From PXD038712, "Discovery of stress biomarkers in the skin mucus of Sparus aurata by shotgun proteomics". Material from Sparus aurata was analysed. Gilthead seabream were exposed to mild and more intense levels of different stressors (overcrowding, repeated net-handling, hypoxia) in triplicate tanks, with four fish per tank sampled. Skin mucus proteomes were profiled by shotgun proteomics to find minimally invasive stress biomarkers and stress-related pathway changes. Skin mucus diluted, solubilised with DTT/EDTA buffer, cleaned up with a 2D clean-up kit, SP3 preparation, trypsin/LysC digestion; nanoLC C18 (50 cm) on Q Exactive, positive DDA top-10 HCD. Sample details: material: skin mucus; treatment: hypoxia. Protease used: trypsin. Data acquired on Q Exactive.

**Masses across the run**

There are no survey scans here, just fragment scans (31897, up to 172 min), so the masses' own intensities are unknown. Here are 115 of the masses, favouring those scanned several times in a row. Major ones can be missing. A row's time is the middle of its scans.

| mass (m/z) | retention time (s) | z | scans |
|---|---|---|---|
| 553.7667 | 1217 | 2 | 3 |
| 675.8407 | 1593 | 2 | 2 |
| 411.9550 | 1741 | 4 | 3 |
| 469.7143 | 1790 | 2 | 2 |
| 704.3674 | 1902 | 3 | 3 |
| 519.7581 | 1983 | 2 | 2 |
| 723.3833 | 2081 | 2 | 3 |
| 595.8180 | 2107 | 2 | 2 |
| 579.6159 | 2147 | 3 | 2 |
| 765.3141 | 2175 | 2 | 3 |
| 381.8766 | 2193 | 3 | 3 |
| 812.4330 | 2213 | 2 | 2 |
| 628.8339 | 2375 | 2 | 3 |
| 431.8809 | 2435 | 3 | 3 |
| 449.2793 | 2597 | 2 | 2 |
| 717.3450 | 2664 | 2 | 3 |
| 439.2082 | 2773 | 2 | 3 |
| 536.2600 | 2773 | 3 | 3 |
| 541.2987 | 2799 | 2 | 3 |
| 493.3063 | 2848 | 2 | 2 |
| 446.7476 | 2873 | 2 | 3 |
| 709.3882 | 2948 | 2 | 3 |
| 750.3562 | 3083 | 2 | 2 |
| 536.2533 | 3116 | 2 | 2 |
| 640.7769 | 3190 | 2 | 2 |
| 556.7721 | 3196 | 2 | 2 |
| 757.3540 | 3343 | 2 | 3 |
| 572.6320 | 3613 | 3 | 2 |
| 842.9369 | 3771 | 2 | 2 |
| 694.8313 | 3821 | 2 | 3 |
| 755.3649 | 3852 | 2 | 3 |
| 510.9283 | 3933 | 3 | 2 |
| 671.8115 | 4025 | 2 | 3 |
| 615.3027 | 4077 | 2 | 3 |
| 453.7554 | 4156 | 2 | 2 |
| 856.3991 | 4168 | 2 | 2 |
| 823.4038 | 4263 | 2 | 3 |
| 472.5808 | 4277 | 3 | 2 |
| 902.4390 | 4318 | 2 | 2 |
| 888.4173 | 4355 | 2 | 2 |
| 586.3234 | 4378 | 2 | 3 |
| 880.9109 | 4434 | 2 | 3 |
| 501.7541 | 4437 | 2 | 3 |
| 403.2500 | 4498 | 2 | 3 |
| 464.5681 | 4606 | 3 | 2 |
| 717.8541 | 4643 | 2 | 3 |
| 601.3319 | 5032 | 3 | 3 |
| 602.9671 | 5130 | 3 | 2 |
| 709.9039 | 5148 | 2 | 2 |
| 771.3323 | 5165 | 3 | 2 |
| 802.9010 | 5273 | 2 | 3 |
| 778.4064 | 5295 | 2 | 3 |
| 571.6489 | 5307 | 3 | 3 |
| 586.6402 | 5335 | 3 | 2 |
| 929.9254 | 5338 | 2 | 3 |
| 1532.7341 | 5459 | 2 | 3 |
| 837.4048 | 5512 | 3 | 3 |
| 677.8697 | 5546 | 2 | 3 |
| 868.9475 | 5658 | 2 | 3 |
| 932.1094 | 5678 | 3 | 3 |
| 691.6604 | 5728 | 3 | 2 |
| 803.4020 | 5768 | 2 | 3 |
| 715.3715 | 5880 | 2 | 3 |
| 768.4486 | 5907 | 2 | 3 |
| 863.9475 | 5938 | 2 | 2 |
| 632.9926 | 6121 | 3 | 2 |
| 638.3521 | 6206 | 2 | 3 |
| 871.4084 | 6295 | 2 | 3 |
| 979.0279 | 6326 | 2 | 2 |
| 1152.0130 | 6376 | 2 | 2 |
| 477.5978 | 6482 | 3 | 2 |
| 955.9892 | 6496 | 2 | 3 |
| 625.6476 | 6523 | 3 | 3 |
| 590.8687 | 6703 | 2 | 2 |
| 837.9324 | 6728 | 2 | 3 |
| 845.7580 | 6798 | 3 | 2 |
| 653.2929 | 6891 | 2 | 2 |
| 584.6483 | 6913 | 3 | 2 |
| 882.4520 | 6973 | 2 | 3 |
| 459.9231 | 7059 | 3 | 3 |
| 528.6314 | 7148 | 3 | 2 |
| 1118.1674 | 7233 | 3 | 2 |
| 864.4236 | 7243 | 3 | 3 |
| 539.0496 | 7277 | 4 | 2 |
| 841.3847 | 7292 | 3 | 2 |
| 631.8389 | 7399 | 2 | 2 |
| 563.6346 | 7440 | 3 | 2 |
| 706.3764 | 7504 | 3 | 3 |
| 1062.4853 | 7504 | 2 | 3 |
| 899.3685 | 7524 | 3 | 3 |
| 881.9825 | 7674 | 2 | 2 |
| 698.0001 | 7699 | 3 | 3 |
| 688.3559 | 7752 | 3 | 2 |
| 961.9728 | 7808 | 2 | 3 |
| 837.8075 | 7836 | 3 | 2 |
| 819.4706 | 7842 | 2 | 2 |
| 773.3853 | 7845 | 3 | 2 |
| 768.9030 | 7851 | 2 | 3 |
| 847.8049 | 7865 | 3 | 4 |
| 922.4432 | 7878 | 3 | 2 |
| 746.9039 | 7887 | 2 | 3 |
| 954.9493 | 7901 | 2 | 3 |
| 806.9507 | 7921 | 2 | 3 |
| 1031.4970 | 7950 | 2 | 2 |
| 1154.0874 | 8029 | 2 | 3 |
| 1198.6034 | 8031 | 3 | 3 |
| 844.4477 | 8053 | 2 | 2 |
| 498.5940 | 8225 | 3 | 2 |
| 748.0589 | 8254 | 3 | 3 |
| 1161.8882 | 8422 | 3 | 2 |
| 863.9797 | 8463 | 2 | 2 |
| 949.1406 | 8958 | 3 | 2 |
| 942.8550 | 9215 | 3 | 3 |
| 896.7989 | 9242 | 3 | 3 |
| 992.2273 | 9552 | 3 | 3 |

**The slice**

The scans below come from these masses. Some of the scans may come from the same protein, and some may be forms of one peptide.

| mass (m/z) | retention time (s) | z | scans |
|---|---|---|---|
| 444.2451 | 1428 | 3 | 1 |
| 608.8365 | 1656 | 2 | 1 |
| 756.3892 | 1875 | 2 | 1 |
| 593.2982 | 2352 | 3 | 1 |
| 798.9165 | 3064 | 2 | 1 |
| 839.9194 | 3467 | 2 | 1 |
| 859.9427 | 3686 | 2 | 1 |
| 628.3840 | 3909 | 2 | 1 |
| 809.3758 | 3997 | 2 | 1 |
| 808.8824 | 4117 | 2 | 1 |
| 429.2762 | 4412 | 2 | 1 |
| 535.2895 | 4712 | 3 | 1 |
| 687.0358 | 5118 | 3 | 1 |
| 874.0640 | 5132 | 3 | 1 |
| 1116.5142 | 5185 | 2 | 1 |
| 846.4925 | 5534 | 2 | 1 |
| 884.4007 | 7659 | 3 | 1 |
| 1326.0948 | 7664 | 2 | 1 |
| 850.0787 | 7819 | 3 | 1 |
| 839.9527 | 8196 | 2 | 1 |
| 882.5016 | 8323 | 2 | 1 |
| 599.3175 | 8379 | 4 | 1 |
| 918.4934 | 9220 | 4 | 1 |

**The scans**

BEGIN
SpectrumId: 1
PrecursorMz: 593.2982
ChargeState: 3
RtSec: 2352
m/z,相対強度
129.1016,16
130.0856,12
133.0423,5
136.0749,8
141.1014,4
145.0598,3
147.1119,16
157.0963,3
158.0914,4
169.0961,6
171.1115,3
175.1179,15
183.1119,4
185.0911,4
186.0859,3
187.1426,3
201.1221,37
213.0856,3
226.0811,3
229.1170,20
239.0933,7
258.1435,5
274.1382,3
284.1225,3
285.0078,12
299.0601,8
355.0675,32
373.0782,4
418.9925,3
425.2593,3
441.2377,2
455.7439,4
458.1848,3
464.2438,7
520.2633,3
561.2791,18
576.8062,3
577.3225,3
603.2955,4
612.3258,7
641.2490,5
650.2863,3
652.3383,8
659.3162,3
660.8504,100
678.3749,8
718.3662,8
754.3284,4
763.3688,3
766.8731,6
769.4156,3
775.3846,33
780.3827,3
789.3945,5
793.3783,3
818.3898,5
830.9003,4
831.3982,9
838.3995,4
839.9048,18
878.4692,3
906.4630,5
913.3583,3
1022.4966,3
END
Peptide matches:
1) VENDPALEAEREHLR, 99%
Protein: Envoplakin-like (LOC115575925, A0A671U1Y1)
Peak annotations:
141.1014  PA-CO internal
158.0914  y1-NH3
169.0961  PA internal
175.1179  y1
185.0911  DP-CO internal
201.1221  a2
213.0856  DP internal
229.1170  b2
284.1225  DPA internal
425.2593  y3
455.7439  y7²⁺
458.1848  b4
520.2633  y8²⁺
576.8062  y9²⁺
612.3258  y10²⁺
652.3383  y11-NH3²⁺
660.8504  y11²⁺
718.3662  y12²⁺
766.8731  y13-NH3²⁺
775.3846  y13²⁺
793.3783  b14-H2O²⁺
830.9003  y14-H2O²⁺
831.3982  y14-NH3²⁺
839.9048  y14²⁺
1022.4966  y8-NH3

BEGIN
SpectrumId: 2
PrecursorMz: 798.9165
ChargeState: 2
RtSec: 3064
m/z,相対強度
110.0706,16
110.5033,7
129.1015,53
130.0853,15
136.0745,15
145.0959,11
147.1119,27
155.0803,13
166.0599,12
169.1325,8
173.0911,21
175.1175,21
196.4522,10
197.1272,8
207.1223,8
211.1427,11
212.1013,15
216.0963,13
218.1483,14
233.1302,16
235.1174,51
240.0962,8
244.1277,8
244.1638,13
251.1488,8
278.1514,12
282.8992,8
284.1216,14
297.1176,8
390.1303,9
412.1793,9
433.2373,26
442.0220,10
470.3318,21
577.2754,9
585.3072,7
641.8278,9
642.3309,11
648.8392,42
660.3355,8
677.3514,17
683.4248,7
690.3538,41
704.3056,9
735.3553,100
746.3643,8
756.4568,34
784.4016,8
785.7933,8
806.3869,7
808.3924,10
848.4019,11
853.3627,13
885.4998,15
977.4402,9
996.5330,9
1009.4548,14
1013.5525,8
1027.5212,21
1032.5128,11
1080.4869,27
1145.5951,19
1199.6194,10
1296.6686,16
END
Peptide matches:
1) TAAGPGEQEPLLSQAK, 99%
Protein: Paralemmin 3 (palm3, A0A671U4L7)
Peak annotations:
129.1015  y1-H2O
130.0853  y1-NH3
145.0959  a2
147.1119  y1
155.0803  b2-H2O
173.0911  b2
212.1013  GPG internal
218.1483  y2
244.1277  b3
284.1216  PGE internal
412.1793  PGEQ internal
433.2373  y4
648.8392  y12²⁺
677.3514  y13²⁺
756.4568  y7
885.4998  y8
996.5330  y9-NH3
1013.5525  y9
1199.6194  y11
1296.6686  y12

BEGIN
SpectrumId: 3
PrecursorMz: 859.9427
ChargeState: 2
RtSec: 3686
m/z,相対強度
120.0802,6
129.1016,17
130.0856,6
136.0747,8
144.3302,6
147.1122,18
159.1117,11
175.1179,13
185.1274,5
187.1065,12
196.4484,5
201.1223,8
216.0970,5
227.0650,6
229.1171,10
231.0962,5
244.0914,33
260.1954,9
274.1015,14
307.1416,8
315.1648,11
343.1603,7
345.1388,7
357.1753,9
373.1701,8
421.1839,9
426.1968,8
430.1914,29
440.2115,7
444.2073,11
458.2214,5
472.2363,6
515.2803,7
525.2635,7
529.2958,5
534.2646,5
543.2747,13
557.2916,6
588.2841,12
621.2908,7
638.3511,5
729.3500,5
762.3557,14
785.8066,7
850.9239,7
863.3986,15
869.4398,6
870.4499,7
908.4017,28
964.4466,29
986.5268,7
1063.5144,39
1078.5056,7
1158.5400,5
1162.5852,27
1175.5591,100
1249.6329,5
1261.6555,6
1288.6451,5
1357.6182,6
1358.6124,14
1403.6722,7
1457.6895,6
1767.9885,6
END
Peptide matches:
1) IATGDVVVTTGGNLNC[+57.0215]K, 99%
Protein: Poly [ADP-ribose] polymerase (A0A671UH22)
Peak annotations:
129.1016  y1-H2O
130.0856  y1-NH3
147.1122  y1
185.1274  b2
216.0970  TGG internal
274.1015  TGD internal
307.1416  y2
345.1388  ATGD internal
373.1701  TGDV internal
421.1839  y3
440.2115  b5-H2O
458.2214  b5
529.2958  a6
534.2646  y4
557.2916  b6
638.3511  b7-H2O
762.3557  y7
850.9239  p-H2O²⁺
863.3986  y8
964.4466  y9
1063.5144  y10
1162.5852  y11
1261.6555  y12

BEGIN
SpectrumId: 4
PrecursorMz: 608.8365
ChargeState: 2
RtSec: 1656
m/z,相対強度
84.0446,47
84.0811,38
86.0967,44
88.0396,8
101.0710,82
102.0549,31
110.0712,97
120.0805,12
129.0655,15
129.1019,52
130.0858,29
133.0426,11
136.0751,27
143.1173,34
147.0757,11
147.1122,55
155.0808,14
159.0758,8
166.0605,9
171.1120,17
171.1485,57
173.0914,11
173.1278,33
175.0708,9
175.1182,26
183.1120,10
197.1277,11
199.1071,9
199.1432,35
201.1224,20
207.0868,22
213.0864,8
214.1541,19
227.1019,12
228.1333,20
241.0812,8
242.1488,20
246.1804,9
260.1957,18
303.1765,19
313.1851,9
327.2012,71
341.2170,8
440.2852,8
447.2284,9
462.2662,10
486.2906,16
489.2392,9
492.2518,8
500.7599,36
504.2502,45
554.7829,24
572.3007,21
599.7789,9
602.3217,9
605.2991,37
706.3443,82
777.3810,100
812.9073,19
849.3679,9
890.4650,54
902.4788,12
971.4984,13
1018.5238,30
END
Peptide matches:
1) VVQLATTGGGSAR, 99%
Protein: Apolipoprotein L3-like (LOC115579378, A0A671W5V7)
Peak annotations:
84.0446  imm(Q-NH3)
86.0967  imm(L/I)
101.0710  imm(Q)
171.1485  a2
175.1182  y1
199.1432  b2
313.1851  QLA internal
327.2012  b3
341.2170  VQL internal
440.2852  b4
447.2284  y5
500.7599  y11-H2O²⁺
504.2502  y6
605.2991  y7
706.3443  y8
777.3810  y9
890.4650  y10
1018.5238  y11

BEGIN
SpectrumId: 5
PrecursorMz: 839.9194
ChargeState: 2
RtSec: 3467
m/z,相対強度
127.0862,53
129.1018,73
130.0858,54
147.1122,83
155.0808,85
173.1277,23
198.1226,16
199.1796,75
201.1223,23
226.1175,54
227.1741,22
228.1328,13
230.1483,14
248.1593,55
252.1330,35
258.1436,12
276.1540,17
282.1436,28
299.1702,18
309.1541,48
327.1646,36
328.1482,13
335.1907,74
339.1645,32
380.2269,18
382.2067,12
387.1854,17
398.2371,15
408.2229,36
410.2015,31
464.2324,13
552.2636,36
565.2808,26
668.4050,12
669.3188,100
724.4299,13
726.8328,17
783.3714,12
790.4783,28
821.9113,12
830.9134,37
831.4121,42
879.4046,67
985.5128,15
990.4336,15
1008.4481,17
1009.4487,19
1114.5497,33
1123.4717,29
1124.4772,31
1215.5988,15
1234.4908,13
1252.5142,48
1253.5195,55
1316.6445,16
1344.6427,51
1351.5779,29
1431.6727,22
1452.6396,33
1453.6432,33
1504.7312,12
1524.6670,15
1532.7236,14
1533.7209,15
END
Peptide matches:
1) LIDGLREGMETESTK, 99%
Protein: Envoplakin-like (LOC115575925, A0A671U1Y1)
Peak annotations:
129.1018  y1-H2O
130.0858  y1-NH3
147.1122  y1
199.1796  a2
227.1741  b2
230.1483  y2-H2O
248.1593  y2
335.1907  y3
464.2324  y4
565.2808  y5
668.4050  b6
669.3188  y12²⁺
726.8328  y13²⁺
783.3714  y14²⁺
830.9134  p-H2O²⁺
831.4121  p-H2O²⁺ isotope
985.5128  b9
1114.5497  b10
1215.5988  b11
1316.6445  a12
1344.6427  b12
1431.6727  b13
1504.7312  a14
1532.7236  b14
1533.7209  b14 isotope
Probable second peptide in the scan: GPATVEDEPTEFEEK, charge 2, m/z 839.38; its peaks: b2 155.0808, b3 226.1175, y2 276.1540, b4 327.1646, y4 552.2636, y7 879.4046, y8 1008.4481, y9 1123.4717, y10 1252.5142, y11 1351.5779, y12 1452.6396

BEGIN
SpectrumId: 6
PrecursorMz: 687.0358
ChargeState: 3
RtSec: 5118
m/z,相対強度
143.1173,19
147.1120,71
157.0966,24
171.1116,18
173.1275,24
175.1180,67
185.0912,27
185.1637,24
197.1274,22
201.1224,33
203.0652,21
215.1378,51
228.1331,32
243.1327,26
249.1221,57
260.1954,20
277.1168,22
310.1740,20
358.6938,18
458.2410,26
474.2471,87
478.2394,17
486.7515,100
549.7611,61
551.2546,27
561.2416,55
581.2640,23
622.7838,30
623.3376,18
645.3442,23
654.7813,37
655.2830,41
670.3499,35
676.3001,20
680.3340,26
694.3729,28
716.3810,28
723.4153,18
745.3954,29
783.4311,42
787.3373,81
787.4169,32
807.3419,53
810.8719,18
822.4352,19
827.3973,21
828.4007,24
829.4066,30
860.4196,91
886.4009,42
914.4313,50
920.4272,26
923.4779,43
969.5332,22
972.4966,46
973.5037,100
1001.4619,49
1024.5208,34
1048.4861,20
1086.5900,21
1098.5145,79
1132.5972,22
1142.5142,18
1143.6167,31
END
Peptide matches:
1) LSVHHAAAQGLIDQGHLYK at M+1, 99%
Protein: Envoplakin-like (LOC115575925, A0A671U1Y1)
Peak annotations:
147.1120  y1
173.1275  a2
201.1224  b2
310.1740  y2
358.6938  b7²⁺
458.2410  b9²⁺
478.2394  b10-NH3²⁺
486.7515  b10²⁺
645.3442  b6
716.3810  b7
745.3954  y6
787.4169  b8
860.4196  y7
972.4966  b10
973.5037  y8
1086.5900  y9
1143.6167  y10

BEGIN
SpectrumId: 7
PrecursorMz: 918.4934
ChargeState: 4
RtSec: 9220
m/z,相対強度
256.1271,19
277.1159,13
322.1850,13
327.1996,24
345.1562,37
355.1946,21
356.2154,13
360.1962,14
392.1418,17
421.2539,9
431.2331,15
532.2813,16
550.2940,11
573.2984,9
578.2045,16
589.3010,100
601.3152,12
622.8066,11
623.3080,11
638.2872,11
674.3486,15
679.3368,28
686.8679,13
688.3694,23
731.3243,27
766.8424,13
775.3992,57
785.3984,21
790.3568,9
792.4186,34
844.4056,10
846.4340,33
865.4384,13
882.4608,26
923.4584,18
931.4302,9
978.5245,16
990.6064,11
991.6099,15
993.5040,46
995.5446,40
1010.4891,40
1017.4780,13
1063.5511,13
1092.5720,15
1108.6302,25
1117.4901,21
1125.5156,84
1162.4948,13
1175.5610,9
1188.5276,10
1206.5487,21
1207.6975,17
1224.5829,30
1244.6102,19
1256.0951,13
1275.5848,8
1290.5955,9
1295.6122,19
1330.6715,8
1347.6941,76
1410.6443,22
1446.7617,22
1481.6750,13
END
Peptide matches: no reliable match

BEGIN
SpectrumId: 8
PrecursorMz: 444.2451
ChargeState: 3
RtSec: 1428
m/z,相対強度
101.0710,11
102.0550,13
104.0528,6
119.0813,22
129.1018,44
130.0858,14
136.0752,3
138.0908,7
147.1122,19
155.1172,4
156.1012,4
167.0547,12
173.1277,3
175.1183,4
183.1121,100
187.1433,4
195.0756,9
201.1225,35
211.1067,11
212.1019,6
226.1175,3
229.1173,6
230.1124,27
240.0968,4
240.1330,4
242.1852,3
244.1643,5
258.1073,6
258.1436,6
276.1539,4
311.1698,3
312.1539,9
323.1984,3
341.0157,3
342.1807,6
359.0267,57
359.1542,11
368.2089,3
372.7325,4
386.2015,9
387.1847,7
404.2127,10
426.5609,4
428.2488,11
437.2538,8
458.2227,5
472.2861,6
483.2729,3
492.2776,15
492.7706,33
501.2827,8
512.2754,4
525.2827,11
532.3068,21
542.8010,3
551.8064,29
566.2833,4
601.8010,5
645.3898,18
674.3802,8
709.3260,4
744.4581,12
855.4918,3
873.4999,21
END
Peptide matches:
1) EVTQEVIKQEK, 99%
Protein: Envoplakin-like (LOC115575925, A0A671U1Y1)
Peak annotations:
101.0710  imm(Q)
102.0550  a1
129.1018  y1-H2O
130.0858  y1-NH3
147.1122  y1
201.1225  a2
211.1067  b2-H2O
212.1019  TQ-H2O internal
229.1173  b2
230.1124  TQ internal
240.0968  QE-H2O internal
242.1852  IK internal
258.1073  QE internal
258.1436  y2-H2O
276.1539  y2
312.1539  b3-H2O
323.1984  y5²⁺
359.1542  TQE internal
368.2089  y9³⁺
372.7325  y6²⁺
386.2015  y3-H2O
387.1847  y3-NH3
404.2127  y3
428.2488  y7-H2O²⁺
437.2538  y7²⁺
458.2227  b4
492.2776  y8-H2O²⁺
492.7706  y8-NH3²⁺
501.2827  y8²⁺
532.3068  y4
542.8010  y9-H2O²⁺
551.8064  y9²⁺
645.3898  y5
744.4581  y6
855.4918  y7-H2O
873.4999  y7

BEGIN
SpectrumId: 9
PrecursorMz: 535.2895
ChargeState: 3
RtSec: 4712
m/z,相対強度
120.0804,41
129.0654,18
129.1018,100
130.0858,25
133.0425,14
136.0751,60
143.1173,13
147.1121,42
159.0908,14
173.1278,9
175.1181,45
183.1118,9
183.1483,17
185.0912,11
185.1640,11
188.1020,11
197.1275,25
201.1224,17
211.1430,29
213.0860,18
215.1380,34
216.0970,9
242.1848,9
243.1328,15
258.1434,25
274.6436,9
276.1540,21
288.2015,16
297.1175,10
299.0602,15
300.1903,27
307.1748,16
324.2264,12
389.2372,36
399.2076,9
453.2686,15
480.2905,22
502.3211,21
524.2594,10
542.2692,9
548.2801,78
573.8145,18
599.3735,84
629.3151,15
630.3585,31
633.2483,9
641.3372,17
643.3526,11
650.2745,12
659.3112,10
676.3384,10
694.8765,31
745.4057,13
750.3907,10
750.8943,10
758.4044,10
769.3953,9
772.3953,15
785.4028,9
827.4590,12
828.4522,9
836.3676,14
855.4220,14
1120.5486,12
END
Peptide matches:
1) ELIKYENDPLLEK, 99%
Protein: Envoplakin-like (LOC115575925, A0A671U1Y1)
Peak annotations:
129.1018  y1-H2O
130.0858  y1-NH3
136.0751  imm(Y)
147.1121  y1
215.1380  a2
243.1328  b2
258.1434  y2-H2O
276.1540  y2
300.1903  y5²⁺
324.2264  PLL internal
389.2372  y3
453.2686  PLLE internal
502.3211  y4
599.3735  y5
758.4044  b6-H2O
1120.5486  y9

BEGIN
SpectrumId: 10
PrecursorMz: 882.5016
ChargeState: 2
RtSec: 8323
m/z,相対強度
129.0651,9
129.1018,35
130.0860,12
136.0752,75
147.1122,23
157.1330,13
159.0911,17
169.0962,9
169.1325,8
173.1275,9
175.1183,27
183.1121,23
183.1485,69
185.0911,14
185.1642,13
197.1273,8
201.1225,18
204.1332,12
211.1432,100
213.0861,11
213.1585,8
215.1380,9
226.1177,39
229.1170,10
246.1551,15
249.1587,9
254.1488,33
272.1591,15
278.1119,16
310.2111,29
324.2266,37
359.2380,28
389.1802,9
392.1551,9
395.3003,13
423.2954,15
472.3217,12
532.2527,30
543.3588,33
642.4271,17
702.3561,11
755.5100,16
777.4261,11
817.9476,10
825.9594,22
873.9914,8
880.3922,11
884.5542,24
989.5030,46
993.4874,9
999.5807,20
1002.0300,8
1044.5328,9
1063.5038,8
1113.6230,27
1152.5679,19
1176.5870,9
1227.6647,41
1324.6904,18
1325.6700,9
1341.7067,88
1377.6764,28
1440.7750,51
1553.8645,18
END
Peptide matches:
1) LPIVNNNDELVAIIAR, 99%
Protein: Inosine-5'-monophosphate dehydrogenase (IMPDH, A0A671VQF1)
Peak annotations:
175.1183  y1
183.1485  a2
185.1642  IV-CO internal
211.1432  b2
213.1585  IV internal
246.1551  y2
310.2111  PIV internal
324.2266  b3
359.2380  y3
395.3003  a4
423.2954  b4
472.3217  y4
543.3588  y5
642.4271  y6
755.5100  y7
777.4261  y14²⁺
825.9594  y15²⁺
873.9914  p-NH3²⁺
884.5542  y8
999.5807  y9
1113.6230  y10
1227.6647  y11
1324.6904  y12-NH3
1341.7067  y12
1440.7750  y13
1553.8645  y14

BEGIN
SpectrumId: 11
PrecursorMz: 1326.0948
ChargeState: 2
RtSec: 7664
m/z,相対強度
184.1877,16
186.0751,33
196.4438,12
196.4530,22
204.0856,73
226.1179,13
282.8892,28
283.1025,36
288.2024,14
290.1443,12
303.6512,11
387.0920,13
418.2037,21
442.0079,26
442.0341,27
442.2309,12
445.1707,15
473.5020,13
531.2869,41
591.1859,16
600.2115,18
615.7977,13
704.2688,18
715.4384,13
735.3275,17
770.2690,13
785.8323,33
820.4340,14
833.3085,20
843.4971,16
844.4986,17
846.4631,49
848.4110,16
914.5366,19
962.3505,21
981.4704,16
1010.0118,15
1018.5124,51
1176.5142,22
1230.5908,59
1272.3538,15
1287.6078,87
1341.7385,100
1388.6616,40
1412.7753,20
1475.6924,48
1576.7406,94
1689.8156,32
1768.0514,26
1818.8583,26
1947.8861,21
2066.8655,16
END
Peptide matches:
1) LEC[+57.0215]DWEEITSTGPDGDTTILQDR, 99%
Protein: Envoplakin-like (LOC115575925, A0A671U1Y1)
Peak annotations:
290.1443  y2
418.2037  y3
445.1707  WEE internal
531.2869  y4
591.1859  EC[+57.0215]DW internal
615.7977  y11²⁺
704.2688  b5
833.3085  b6
846.4631  y7
962.3505  b7
1018.5124  y9
1230.5908  y11
1287.6078  y12
1388.6616  y13
1475.6924  y14
1576.7406  y15
1689.8156  y16
1818.8583  y17
1947.8861  y18

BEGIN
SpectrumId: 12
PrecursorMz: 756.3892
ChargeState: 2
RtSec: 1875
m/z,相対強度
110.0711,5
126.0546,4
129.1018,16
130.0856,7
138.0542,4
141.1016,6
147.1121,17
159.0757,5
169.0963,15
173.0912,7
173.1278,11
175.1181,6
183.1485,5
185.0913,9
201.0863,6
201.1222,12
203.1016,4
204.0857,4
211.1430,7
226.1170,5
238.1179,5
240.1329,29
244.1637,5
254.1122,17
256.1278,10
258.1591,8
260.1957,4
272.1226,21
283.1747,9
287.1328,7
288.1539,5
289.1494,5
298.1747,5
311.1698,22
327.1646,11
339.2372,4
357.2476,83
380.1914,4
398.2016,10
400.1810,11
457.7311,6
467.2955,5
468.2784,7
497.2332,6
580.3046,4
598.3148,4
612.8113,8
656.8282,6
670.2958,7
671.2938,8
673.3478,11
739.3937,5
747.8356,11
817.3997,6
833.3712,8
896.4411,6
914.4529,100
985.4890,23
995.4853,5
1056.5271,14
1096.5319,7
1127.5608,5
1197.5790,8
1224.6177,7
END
Peptide matches:
1) SLSPAAAPGSPSGTSPK, 99%
Protein: Vacuolar protein sorting-associated protein 51 homolog (VPS51, A0A671U452)
Peak annotations:
129.1018  y1-H2O
130.0856  y1-NH3
147.1121  y1
173.1278  a2
201.1222  b2
226.1170  APG internal
238.1179  SPA-H2O internal
240.1329  PAA internal
244.1637  y2
254.1122  SPS-H2O internal
256.1278  SPA internal
272.1226  SPS internal
288.1539  b3
298.1747  LSP internal
311.1698  PAAA internal
327.1646  SPAA internal
457.7311  y10²⁺
580.3046  b7-H2O
598.3148  b7
612.8113  y14²⁺
673.3478  y7
817.3997  y9
896.4411  y10-H2O
914.4529  y10
985.4890  y11
1056.5271  y12
1127.5608  y13
1224.6177  y14

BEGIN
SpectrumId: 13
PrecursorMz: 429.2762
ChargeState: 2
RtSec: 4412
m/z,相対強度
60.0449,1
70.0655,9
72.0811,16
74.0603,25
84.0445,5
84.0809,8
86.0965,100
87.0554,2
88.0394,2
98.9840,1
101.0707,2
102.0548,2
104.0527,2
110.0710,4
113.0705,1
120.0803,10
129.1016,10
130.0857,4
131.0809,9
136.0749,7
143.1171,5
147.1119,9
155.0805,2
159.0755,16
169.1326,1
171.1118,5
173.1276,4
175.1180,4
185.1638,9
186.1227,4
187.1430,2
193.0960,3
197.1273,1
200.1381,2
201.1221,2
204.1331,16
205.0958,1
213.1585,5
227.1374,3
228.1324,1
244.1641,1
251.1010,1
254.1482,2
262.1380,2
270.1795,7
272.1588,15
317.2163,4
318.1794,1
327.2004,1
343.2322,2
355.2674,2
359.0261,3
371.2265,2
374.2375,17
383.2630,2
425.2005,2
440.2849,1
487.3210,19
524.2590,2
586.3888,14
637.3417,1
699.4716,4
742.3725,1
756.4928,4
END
Peptide matches:
1) ATVVLNIK, 70%
Protein: Protocadherin 7 (PCDH7, A0A671W591), if the peptide is right
Peak annotations:
72.0811  imm(V)
74.0603  imm(T)
84.0809  imm(K-NH3)
86.0965  imm(L/I)
87.0554  imm(N)
129.1016  y1-H2O
130.0857  y1-NH3
147.1119  y1
155.0805  b2-H2O
173.1276  TV-CO internal
185.1638  VL-CO internal
200.1381  LN-CO internal
201.1221  TV internal
213.1585  VL internal
228.1324  LN internal
244.1641  y4²⁺
254.1482  b3-H2O
272.1588  b3
327.2004  VLN internal
343.2322  y6²⁺
371.2265  b4
374.2375  y3
440.2849  VLNI internal
487.3210  y4
586.3888  y5

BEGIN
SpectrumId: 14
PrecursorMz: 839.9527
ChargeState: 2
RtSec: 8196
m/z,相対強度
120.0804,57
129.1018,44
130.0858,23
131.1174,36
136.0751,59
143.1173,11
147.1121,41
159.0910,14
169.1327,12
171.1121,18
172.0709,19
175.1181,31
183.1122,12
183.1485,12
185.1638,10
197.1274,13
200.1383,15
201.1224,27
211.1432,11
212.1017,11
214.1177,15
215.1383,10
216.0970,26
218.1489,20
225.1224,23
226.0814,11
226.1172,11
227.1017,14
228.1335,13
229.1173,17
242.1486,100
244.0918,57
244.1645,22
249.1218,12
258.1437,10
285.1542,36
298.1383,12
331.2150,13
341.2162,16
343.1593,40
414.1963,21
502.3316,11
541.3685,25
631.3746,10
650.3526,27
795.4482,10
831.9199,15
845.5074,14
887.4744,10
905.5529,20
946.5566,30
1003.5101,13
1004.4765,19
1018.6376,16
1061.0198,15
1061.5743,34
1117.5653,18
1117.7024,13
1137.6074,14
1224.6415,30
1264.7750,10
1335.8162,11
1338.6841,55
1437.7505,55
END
Peptide matches:
1) LQVNYDTTLELLTR, 99%
Protein: Envoplakin-like (LOC115575925, A0A671U1Y1)
Peak annotations:
136.0751  imm(Y)
175.1181  y1
225.1224  b2-NH3
242.1486  b2
341.2162  b3
502.3316  y4
631.3746  y5
845.5074  y7
946.5566  y8
1061.5743  y9
1224.6415  y10
1338.6841  y11
1437.7505  y12

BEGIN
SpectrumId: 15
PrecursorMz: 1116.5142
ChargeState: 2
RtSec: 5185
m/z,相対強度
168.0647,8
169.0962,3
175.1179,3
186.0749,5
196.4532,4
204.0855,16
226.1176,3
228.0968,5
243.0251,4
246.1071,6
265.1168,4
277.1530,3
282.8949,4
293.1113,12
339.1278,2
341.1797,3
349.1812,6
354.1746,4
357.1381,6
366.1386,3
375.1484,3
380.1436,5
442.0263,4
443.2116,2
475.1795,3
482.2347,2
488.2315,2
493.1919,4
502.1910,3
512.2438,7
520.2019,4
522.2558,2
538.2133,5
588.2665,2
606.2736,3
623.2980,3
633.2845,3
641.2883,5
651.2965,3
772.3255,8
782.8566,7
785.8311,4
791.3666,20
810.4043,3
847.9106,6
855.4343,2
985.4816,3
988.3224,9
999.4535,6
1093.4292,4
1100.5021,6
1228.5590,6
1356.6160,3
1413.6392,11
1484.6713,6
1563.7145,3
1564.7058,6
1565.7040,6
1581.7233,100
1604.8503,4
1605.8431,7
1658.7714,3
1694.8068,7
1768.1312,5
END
Peptide matches:
1) YESSALPAGQQTNLMEYSSR, 99%
Protein: Heat shock protein 75 kDa, mitochondrial (TRAP1, A0A671Y389)
Peak annotations:
169.0962  PA internal
175.1179  y1
226.1176  PAG internal
228.0968  SSA-H2O internal
246.1071  SSA internal
265.1168  a2
293.1113  b2
349.1812  y3
354.1746  PAGQ internal
375.1484  ESSA internal
380.1436  b3
482.2347  PAGQQ internal
512.2438  y4
520.2019  b5-H2O
538.2133  b5
606.2736  y10-NH3²⁺
623.2980  a6
633.2845  b6-H2O
641.2883  y5
651.2965  b6
772.3255  y6
782.8566  y14-NH3²⁺
791.3666  y14²⁺
847.9106  y15²⁺
999.4535  y8
1100.5021  y9
1228.5590  y10
1356.6160  y11
1413.6392  y12
1484.6713  y13
1563.7145  y14-H2O
1564.7058  y14-NH3
1565.7040  y14-NH3 isotope
1581.7233  y14
1694.8068  y15

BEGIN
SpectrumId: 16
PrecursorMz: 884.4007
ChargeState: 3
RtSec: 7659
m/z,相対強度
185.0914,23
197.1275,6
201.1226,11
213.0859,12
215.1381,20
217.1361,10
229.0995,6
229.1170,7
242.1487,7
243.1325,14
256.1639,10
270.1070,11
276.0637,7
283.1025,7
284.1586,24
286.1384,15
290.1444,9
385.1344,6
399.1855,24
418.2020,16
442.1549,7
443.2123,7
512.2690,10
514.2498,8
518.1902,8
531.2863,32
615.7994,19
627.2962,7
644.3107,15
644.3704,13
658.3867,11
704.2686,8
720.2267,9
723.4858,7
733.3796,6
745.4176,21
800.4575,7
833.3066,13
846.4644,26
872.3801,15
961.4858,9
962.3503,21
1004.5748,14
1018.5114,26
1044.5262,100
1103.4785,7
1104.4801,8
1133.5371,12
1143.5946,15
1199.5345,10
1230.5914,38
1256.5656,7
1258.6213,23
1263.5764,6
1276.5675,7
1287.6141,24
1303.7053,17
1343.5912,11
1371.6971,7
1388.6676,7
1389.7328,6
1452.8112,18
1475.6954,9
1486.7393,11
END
The same neutral mass as scan 11, in a different charge state and at about the same time. Shared peaks include that scan's y4, y7, y9, y11, y11²⁺, y12, y13 and y14.
Peptide matches:
1) LEC[+57.0215]DWEEITSTGPDGDTTILQDR, 99%
Protein: Envoplakin-like (LOC115575925, A0A671U1Y1)
Peak annotations:
215.1381  a2
243.1325  b2
270.1070  GPD internal
290.1444  y2
385.1344  PDGD internal
418.2020  y3
518.1902  b4
531.2863  y4
615.7994  y11²⁺
644.3107  y12²⁺
644.3704  y5
704.2686  b5
745.4176  y6
833.3066  b6
846.4644  y7
961.4858  y8
962.3503  b7
1018.5114  y9
1133.5371  y10
1230.5914  y11
1287.6141  y12
1388.6676  y13
1475.6954  y14

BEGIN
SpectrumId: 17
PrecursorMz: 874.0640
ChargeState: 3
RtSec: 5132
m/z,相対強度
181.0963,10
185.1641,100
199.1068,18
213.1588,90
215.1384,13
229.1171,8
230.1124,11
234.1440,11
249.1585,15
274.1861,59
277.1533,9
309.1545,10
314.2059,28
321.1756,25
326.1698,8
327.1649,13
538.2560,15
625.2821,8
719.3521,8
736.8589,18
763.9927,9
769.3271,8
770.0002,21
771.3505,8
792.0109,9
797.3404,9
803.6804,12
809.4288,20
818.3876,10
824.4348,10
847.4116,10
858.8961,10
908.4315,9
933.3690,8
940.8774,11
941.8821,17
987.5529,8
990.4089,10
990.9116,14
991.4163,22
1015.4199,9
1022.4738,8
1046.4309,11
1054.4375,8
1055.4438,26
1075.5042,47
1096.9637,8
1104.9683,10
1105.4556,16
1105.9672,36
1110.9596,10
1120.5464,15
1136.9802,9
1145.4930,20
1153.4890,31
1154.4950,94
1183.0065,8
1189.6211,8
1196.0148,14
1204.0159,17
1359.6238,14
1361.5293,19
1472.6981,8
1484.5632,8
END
Peptide matches:
1) SPEESIQEDSGSDIAPMQTDDQLK, 90%
Protein: Protein O-GlcNAcase (OGA, A0A671YEH8)
Peak annotations:
538.2560  y9²⁺
625.2821  b6-H2O
719.3521  y6
771.3505  b7
847.4116  y7
1015.4199  b9
1075.5042  y9
1145.4930  y21-NH3²⁺
1361.5293  b13

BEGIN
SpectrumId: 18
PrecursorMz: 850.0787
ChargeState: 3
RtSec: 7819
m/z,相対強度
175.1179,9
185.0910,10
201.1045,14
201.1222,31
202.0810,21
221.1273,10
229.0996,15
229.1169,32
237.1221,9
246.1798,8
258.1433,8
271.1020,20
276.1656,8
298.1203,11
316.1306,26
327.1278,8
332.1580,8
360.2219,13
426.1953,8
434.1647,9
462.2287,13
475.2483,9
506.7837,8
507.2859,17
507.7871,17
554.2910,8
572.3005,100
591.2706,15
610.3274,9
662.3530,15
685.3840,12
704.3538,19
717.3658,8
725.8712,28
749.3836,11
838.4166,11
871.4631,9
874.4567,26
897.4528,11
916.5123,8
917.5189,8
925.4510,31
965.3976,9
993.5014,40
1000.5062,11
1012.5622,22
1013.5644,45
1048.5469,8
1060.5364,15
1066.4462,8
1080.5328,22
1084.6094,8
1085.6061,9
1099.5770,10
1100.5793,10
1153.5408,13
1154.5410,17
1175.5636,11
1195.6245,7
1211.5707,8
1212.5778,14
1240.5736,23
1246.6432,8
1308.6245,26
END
Peptide matches:
1) SPTRPAPMSPMSPMSPFSPLSSMK, 90%
Protein: Envoplakin-like (LOC115575925, A0A671U1Y1)
Peak annotations:
185.0910  b2
258.1433  a3
298.1203  PMS-H2O internal
316.1306  PMS internal
332.1580  SPF internal
610.3274  b6
662.3530  y6
749.3836  y7
838.4166  b8
897.4528  a9
925.4510  b9
993.5014  y9
1080.5328  y10
1153.5408  b11
1154.5410  b11 isotope
1211.5707  y11
1212.5778  a12
1240.5736  b12
1308.6245  y12

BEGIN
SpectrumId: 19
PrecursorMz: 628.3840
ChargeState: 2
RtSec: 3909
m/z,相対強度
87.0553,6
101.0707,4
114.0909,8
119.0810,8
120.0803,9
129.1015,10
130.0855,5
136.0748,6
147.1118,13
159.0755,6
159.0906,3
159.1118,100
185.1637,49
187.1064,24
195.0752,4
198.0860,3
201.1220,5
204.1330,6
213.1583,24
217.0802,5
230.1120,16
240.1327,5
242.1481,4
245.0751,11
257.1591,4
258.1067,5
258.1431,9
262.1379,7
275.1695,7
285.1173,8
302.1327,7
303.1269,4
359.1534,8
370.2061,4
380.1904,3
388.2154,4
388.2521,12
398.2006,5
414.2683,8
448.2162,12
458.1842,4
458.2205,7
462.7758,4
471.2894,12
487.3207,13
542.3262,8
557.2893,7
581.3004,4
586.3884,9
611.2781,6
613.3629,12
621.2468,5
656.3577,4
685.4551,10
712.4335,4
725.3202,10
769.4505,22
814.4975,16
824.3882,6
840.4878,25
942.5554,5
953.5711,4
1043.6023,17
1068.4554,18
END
Peptide matches:
1) IVTQEVVVLQK, 99%
Protein: Envoplakin-like (LOC115575925, A0A671U1Y1)
Peak annotations:
101.0707  imm(Q)
129.1015  y1-H2O
130.0855  y1-NH3
147.1118  y1
185.1637  a2
213.1583  b2
257.1591  y2-H2O
258.1431  y2-NH3
275.1695  y2
359.1534  TQE internal
388.2521  y3
458.2205  VTQE internal
462.7758  y8-H2O²⁺
487.3207  y4
586.3884  y5
685.4551  y6
814.4975  y7
942.5554  y8
1043.6023  y9
Probable second peptide in the scan: GTGSIAGVAAGPLGK, charge 2, m/z 628.35; its peaks: b2 159.0755, y2 204.1330, b4 303.1269, y4 414.2683, y5 471.2894, y6 542.3262, y7 613.3629, y8 712.4335, y9 769.4505, y10 840.4878, y11 953.5711

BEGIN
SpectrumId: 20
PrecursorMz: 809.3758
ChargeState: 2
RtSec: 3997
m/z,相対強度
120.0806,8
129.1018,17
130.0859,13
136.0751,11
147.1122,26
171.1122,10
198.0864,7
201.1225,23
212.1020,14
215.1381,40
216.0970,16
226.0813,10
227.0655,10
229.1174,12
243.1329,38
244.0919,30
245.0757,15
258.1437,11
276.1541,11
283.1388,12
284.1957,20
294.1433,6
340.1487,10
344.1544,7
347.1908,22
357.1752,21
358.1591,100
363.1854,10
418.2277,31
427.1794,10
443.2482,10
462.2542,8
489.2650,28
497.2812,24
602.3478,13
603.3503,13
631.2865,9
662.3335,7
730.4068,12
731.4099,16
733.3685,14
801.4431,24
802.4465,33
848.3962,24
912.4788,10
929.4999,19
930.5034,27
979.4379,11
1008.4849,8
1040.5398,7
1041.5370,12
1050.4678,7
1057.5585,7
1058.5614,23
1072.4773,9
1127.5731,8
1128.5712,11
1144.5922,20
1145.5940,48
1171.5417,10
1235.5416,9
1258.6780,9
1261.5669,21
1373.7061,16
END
Peptide matches:
1) QDLPNAMN[+0.9840]AAEVTDK, 99%
Protein: a variant or close relative of ADP-ribosylation factor (arf2a, A0A671Y214)
Peak annotations:
129.1018  y1-H2O
130.0859  y1-NH3
147.1122  y1
216.0970  a2
226.0813  b2-H2O
227.0655  b2-NH3
244.0919  b2
283.1388  PNA internal
340.1487  b3-NH3
357.1752  b3
363.1854  y3
462.2542  y4
631.2865  y12²⁺
662.3335  y6
733.3685  y7
848.3962  y8
979.4379  y9
1050.4678  y10
1261.5669  y12

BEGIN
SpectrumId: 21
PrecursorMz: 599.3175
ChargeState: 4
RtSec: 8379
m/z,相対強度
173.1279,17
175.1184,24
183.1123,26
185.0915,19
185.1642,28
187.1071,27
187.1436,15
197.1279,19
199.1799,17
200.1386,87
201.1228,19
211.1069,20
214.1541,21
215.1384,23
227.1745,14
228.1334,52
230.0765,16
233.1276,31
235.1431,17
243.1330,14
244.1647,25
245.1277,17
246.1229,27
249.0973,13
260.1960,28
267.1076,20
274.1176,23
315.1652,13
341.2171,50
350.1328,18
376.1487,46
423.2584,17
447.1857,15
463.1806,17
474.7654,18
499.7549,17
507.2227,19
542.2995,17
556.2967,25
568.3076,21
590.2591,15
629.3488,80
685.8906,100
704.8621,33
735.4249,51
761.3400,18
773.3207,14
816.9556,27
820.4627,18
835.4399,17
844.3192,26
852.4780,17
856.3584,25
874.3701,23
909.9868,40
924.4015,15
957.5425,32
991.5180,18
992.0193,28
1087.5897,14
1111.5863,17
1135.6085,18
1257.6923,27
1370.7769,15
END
Peptide matches:
1) NLSPYDAYVLGLIEREHYIK at M+1, 99%
Protein: Envoplakin-like (LOC115575925, A0A671U1Y1)
Peak annotations:
200.1386  a2
211.1069  b2-NH3
228.1334  b2
260.1960  y2
315.1652  b3
350.1328  YDA internal
376.1487  PYD internal
423.2584  y3
447.1857  PYDA internal
463.1806  SPYD internal
629.3488  y10²⁺
685.8906  y11²⁺
735.4249  y12²⁺
761.3400  b7
816.9556  y13²⁺
852.4780  y14²⁺
909.9868  y15²⁺
924.4015  b8
991.5180  y16²⁺
992.0193  y16²⁺ isotope
1087.5897  y8
1257.6923  y10
1370.7769  y11

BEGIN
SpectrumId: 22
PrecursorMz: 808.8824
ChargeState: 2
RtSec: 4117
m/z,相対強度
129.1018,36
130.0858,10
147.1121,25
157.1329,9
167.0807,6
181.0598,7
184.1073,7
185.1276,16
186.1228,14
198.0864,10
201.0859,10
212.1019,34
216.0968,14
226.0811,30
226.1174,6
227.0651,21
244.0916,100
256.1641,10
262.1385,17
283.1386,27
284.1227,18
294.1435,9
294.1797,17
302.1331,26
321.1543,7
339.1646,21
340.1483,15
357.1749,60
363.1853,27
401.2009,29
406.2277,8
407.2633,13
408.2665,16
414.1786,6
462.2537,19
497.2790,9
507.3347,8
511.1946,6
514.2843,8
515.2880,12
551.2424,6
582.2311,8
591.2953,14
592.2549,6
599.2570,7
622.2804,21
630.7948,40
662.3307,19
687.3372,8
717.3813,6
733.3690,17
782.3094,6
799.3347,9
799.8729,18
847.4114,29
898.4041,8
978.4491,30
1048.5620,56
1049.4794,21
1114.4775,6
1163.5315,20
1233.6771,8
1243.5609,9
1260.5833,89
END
Compared with scan 20, this peptide measures about 0.99 Da lighter. Recurring here: scan 20's b2, b3, y1, y3, y4, y6 and y7. Moved by the same mass, divided by the ion's charge: that scan's y8 to 847.4114, y9 to 978.4491, y10 to 1049.4794, y12 to 1260.5833, y12²⁺ to 630.7948.
Peptide matches:
1) QDLPNAMNAAEVTDK, 99%
Protein: a variant or close relative of ADP-ribosylation factor (arf2a, A0A671Y214)
Peak annotations:
129.1018  y1-H2O
130.0858  y1-NH3
147.1121  y1
184.1073  PN-CO internal
201.0859  AE internal
212.1019  PN internal
216.0968  a2
226.0811  b2-H2O
227.0651  b2-NH3
244.0916  b2
262.1385  y2
283.1386  PNA internal
339.1646  b3-H2O
340.1483  b3-NH3
357.1749  b3
363.1853  y3
401.2009  AEVT internal
414.1786  PNAM internal
462.2537  y4
551.2424  b5-NH3
591.2953  y5
599.2570  PNAMNA internal
622.2804  b6-NH3
630.7948  y12²⁺
662.3307  y6
687.3372  y13²⁺
733.3690  y7
799.8729  p-H2O²⁺
847.4114  y8
978.4491  y9
1049.4794  y10
1163.5315  y11
1243.5609  y12-NH3
1260.5833  y12
Probable second peptide in the scan: ALAEGKPGELFVGTTK, charge 2, m/z 809.44; its peaks: b2 185.1276, b3 256.1641, y4 406.2277, y10 1048.5620, y12 1233.6771

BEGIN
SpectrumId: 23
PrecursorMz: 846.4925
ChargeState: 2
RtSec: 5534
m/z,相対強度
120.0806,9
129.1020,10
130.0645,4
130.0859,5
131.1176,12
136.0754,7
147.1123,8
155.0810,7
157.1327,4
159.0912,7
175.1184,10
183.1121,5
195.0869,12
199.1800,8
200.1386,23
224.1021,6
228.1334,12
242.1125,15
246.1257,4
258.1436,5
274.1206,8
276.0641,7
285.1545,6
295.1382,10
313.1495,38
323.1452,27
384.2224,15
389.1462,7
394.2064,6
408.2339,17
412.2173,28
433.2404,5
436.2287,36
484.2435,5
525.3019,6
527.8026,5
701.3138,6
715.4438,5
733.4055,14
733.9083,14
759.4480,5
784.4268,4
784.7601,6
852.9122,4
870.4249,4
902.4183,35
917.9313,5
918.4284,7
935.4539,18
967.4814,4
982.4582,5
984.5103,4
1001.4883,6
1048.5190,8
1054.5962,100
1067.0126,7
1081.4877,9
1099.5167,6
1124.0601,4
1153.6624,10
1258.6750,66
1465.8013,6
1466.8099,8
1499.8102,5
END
Peptide matches:
1) LLPGSAVPNQGTGIVIR, 90%
Protein: Vacuolar protein sorting-associated protein 51 homolog (VPS51, A0A671U452)
Peak annotations:
175.1184  y1
199.1800  a2
224.1021  PGS-H2O internal
242.1125  PGS internal
258.1436  SAV internal
313.1495  PGSA internal
412.2173  PGSAV internal
527.8026  y10²⁺
715.4438  y7
733.4055  y15²⁺
733.9083  y15²⁺ isotope
1054.5962  y10
1153.6624  y11
1465.8013  y15
1466.8099  y15 isotope

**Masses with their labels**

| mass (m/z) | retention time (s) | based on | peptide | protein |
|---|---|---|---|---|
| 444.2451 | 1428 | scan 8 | EVTQEVIKQEK | Envoplakin-like (A0A671U1Y1) |
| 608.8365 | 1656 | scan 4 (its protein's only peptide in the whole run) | VVQLATTGGGSAR | Apolipoprotein L3-like (A0A671W5V7) (rests on one peptide) |
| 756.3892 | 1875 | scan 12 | SLSPAAAPGSPSGTSPK | VPS51 |
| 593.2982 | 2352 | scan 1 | VENDPALEAEREHLR | Envoplakin-like (A0A671U1Y1) |
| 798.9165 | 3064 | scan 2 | TAAGPGEQEPLLSQAK | palm3 |
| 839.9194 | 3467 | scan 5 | LIDGLREGMETESTK | Envoplakin-like (A0A671U1Y1) |
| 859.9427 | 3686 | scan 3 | IATGDVVVTTGGNLNC[+57.0215]K | Poly [ADP-ribose] polymerase (A0A671UH22) |
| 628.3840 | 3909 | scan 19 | IVTQEVVVLQK | Envoplakin-like (A0A671U1Y1) |
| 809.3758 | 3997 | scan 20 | QDLPNAMN[+0.9840]AAEVTDK | a variant or close relative of arf2a |
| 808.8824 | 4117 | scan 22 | QDLPNAMNAAEVTDK | a variant or close relative of arf2a |
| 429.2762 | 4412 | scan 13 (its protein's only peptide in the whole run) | ATVVLNIK (uncertain) | PCDH7, if the peptide is right (rests on one peptide) |
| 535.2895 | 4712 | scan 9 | ELIKYENDPLLEK | Envoplakin-like (A0A671U1Y1) |
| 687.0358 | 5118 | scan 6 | LSVHHAAAQGLIDQGHLYK at M+1 | Envoplakin-like (A0A671U1Y1) |
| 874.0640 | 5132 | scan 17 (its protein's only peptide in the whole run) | SPEESIQEDSGSDIAPMQTDDQLK | OGA (rests on one peptide) |
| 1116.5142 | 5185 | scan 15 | YESSALPAGQQTNLMEYSSR | TRAP1 |
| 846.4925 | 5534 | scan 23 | LLPGSAVPNQGTGIVIR | VPS51 |
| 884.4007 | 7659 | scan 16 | LEC[+57.0215]DWEEITSTGPDGDTTILQDR | Envoplakin-like (A0A671U1Y1) |
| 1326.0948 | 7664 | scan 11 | LEC[+57.0215]DWEEITSTGPDGDTTILQDR | Envoplakin-like (A0A671U1Y1) |
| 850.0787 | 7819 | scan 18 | SPTRPAPMSPMSPMSPFSPLSSMK | Envoplakin-like (A0A671U1Y1) |
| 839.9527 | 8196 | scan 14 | LQVNYDTTLELLTR | Envoplakin-like (A0A671U1Y1) |
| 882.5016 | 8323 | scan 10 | LPIVNNNDELVAIIAR | IMPDH |
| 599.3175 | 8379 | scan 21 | NLSPYDAYVLGLIEREHYIK at M+1 | Envoplakin-like (A0A671U1Y1) |
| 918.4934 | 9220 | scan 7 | not assigned | - |

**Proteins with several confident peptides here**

- Scans 1, 5, 6, 8, 9, 11, 14, 16, 18, 19 and 21: 10 peptides of Envoplakin-like (LOC115575925, A0A671U1Y1). These scans cover residues 1235-1245, 1263-1276, 1299-1311, 1353-1363, 1460-1474, 1509-1523, 1678-1697, 1701-1723, 1779-1802 and 1898-1916 of its 2057 residues.
- Scans 12 and 23: 2 peptides of Vacuolar protein sorting-associated protein 51 homolog (VPS51, A0A671U452). These scans cover residues 295-311 and 420-436 of its 836 residues.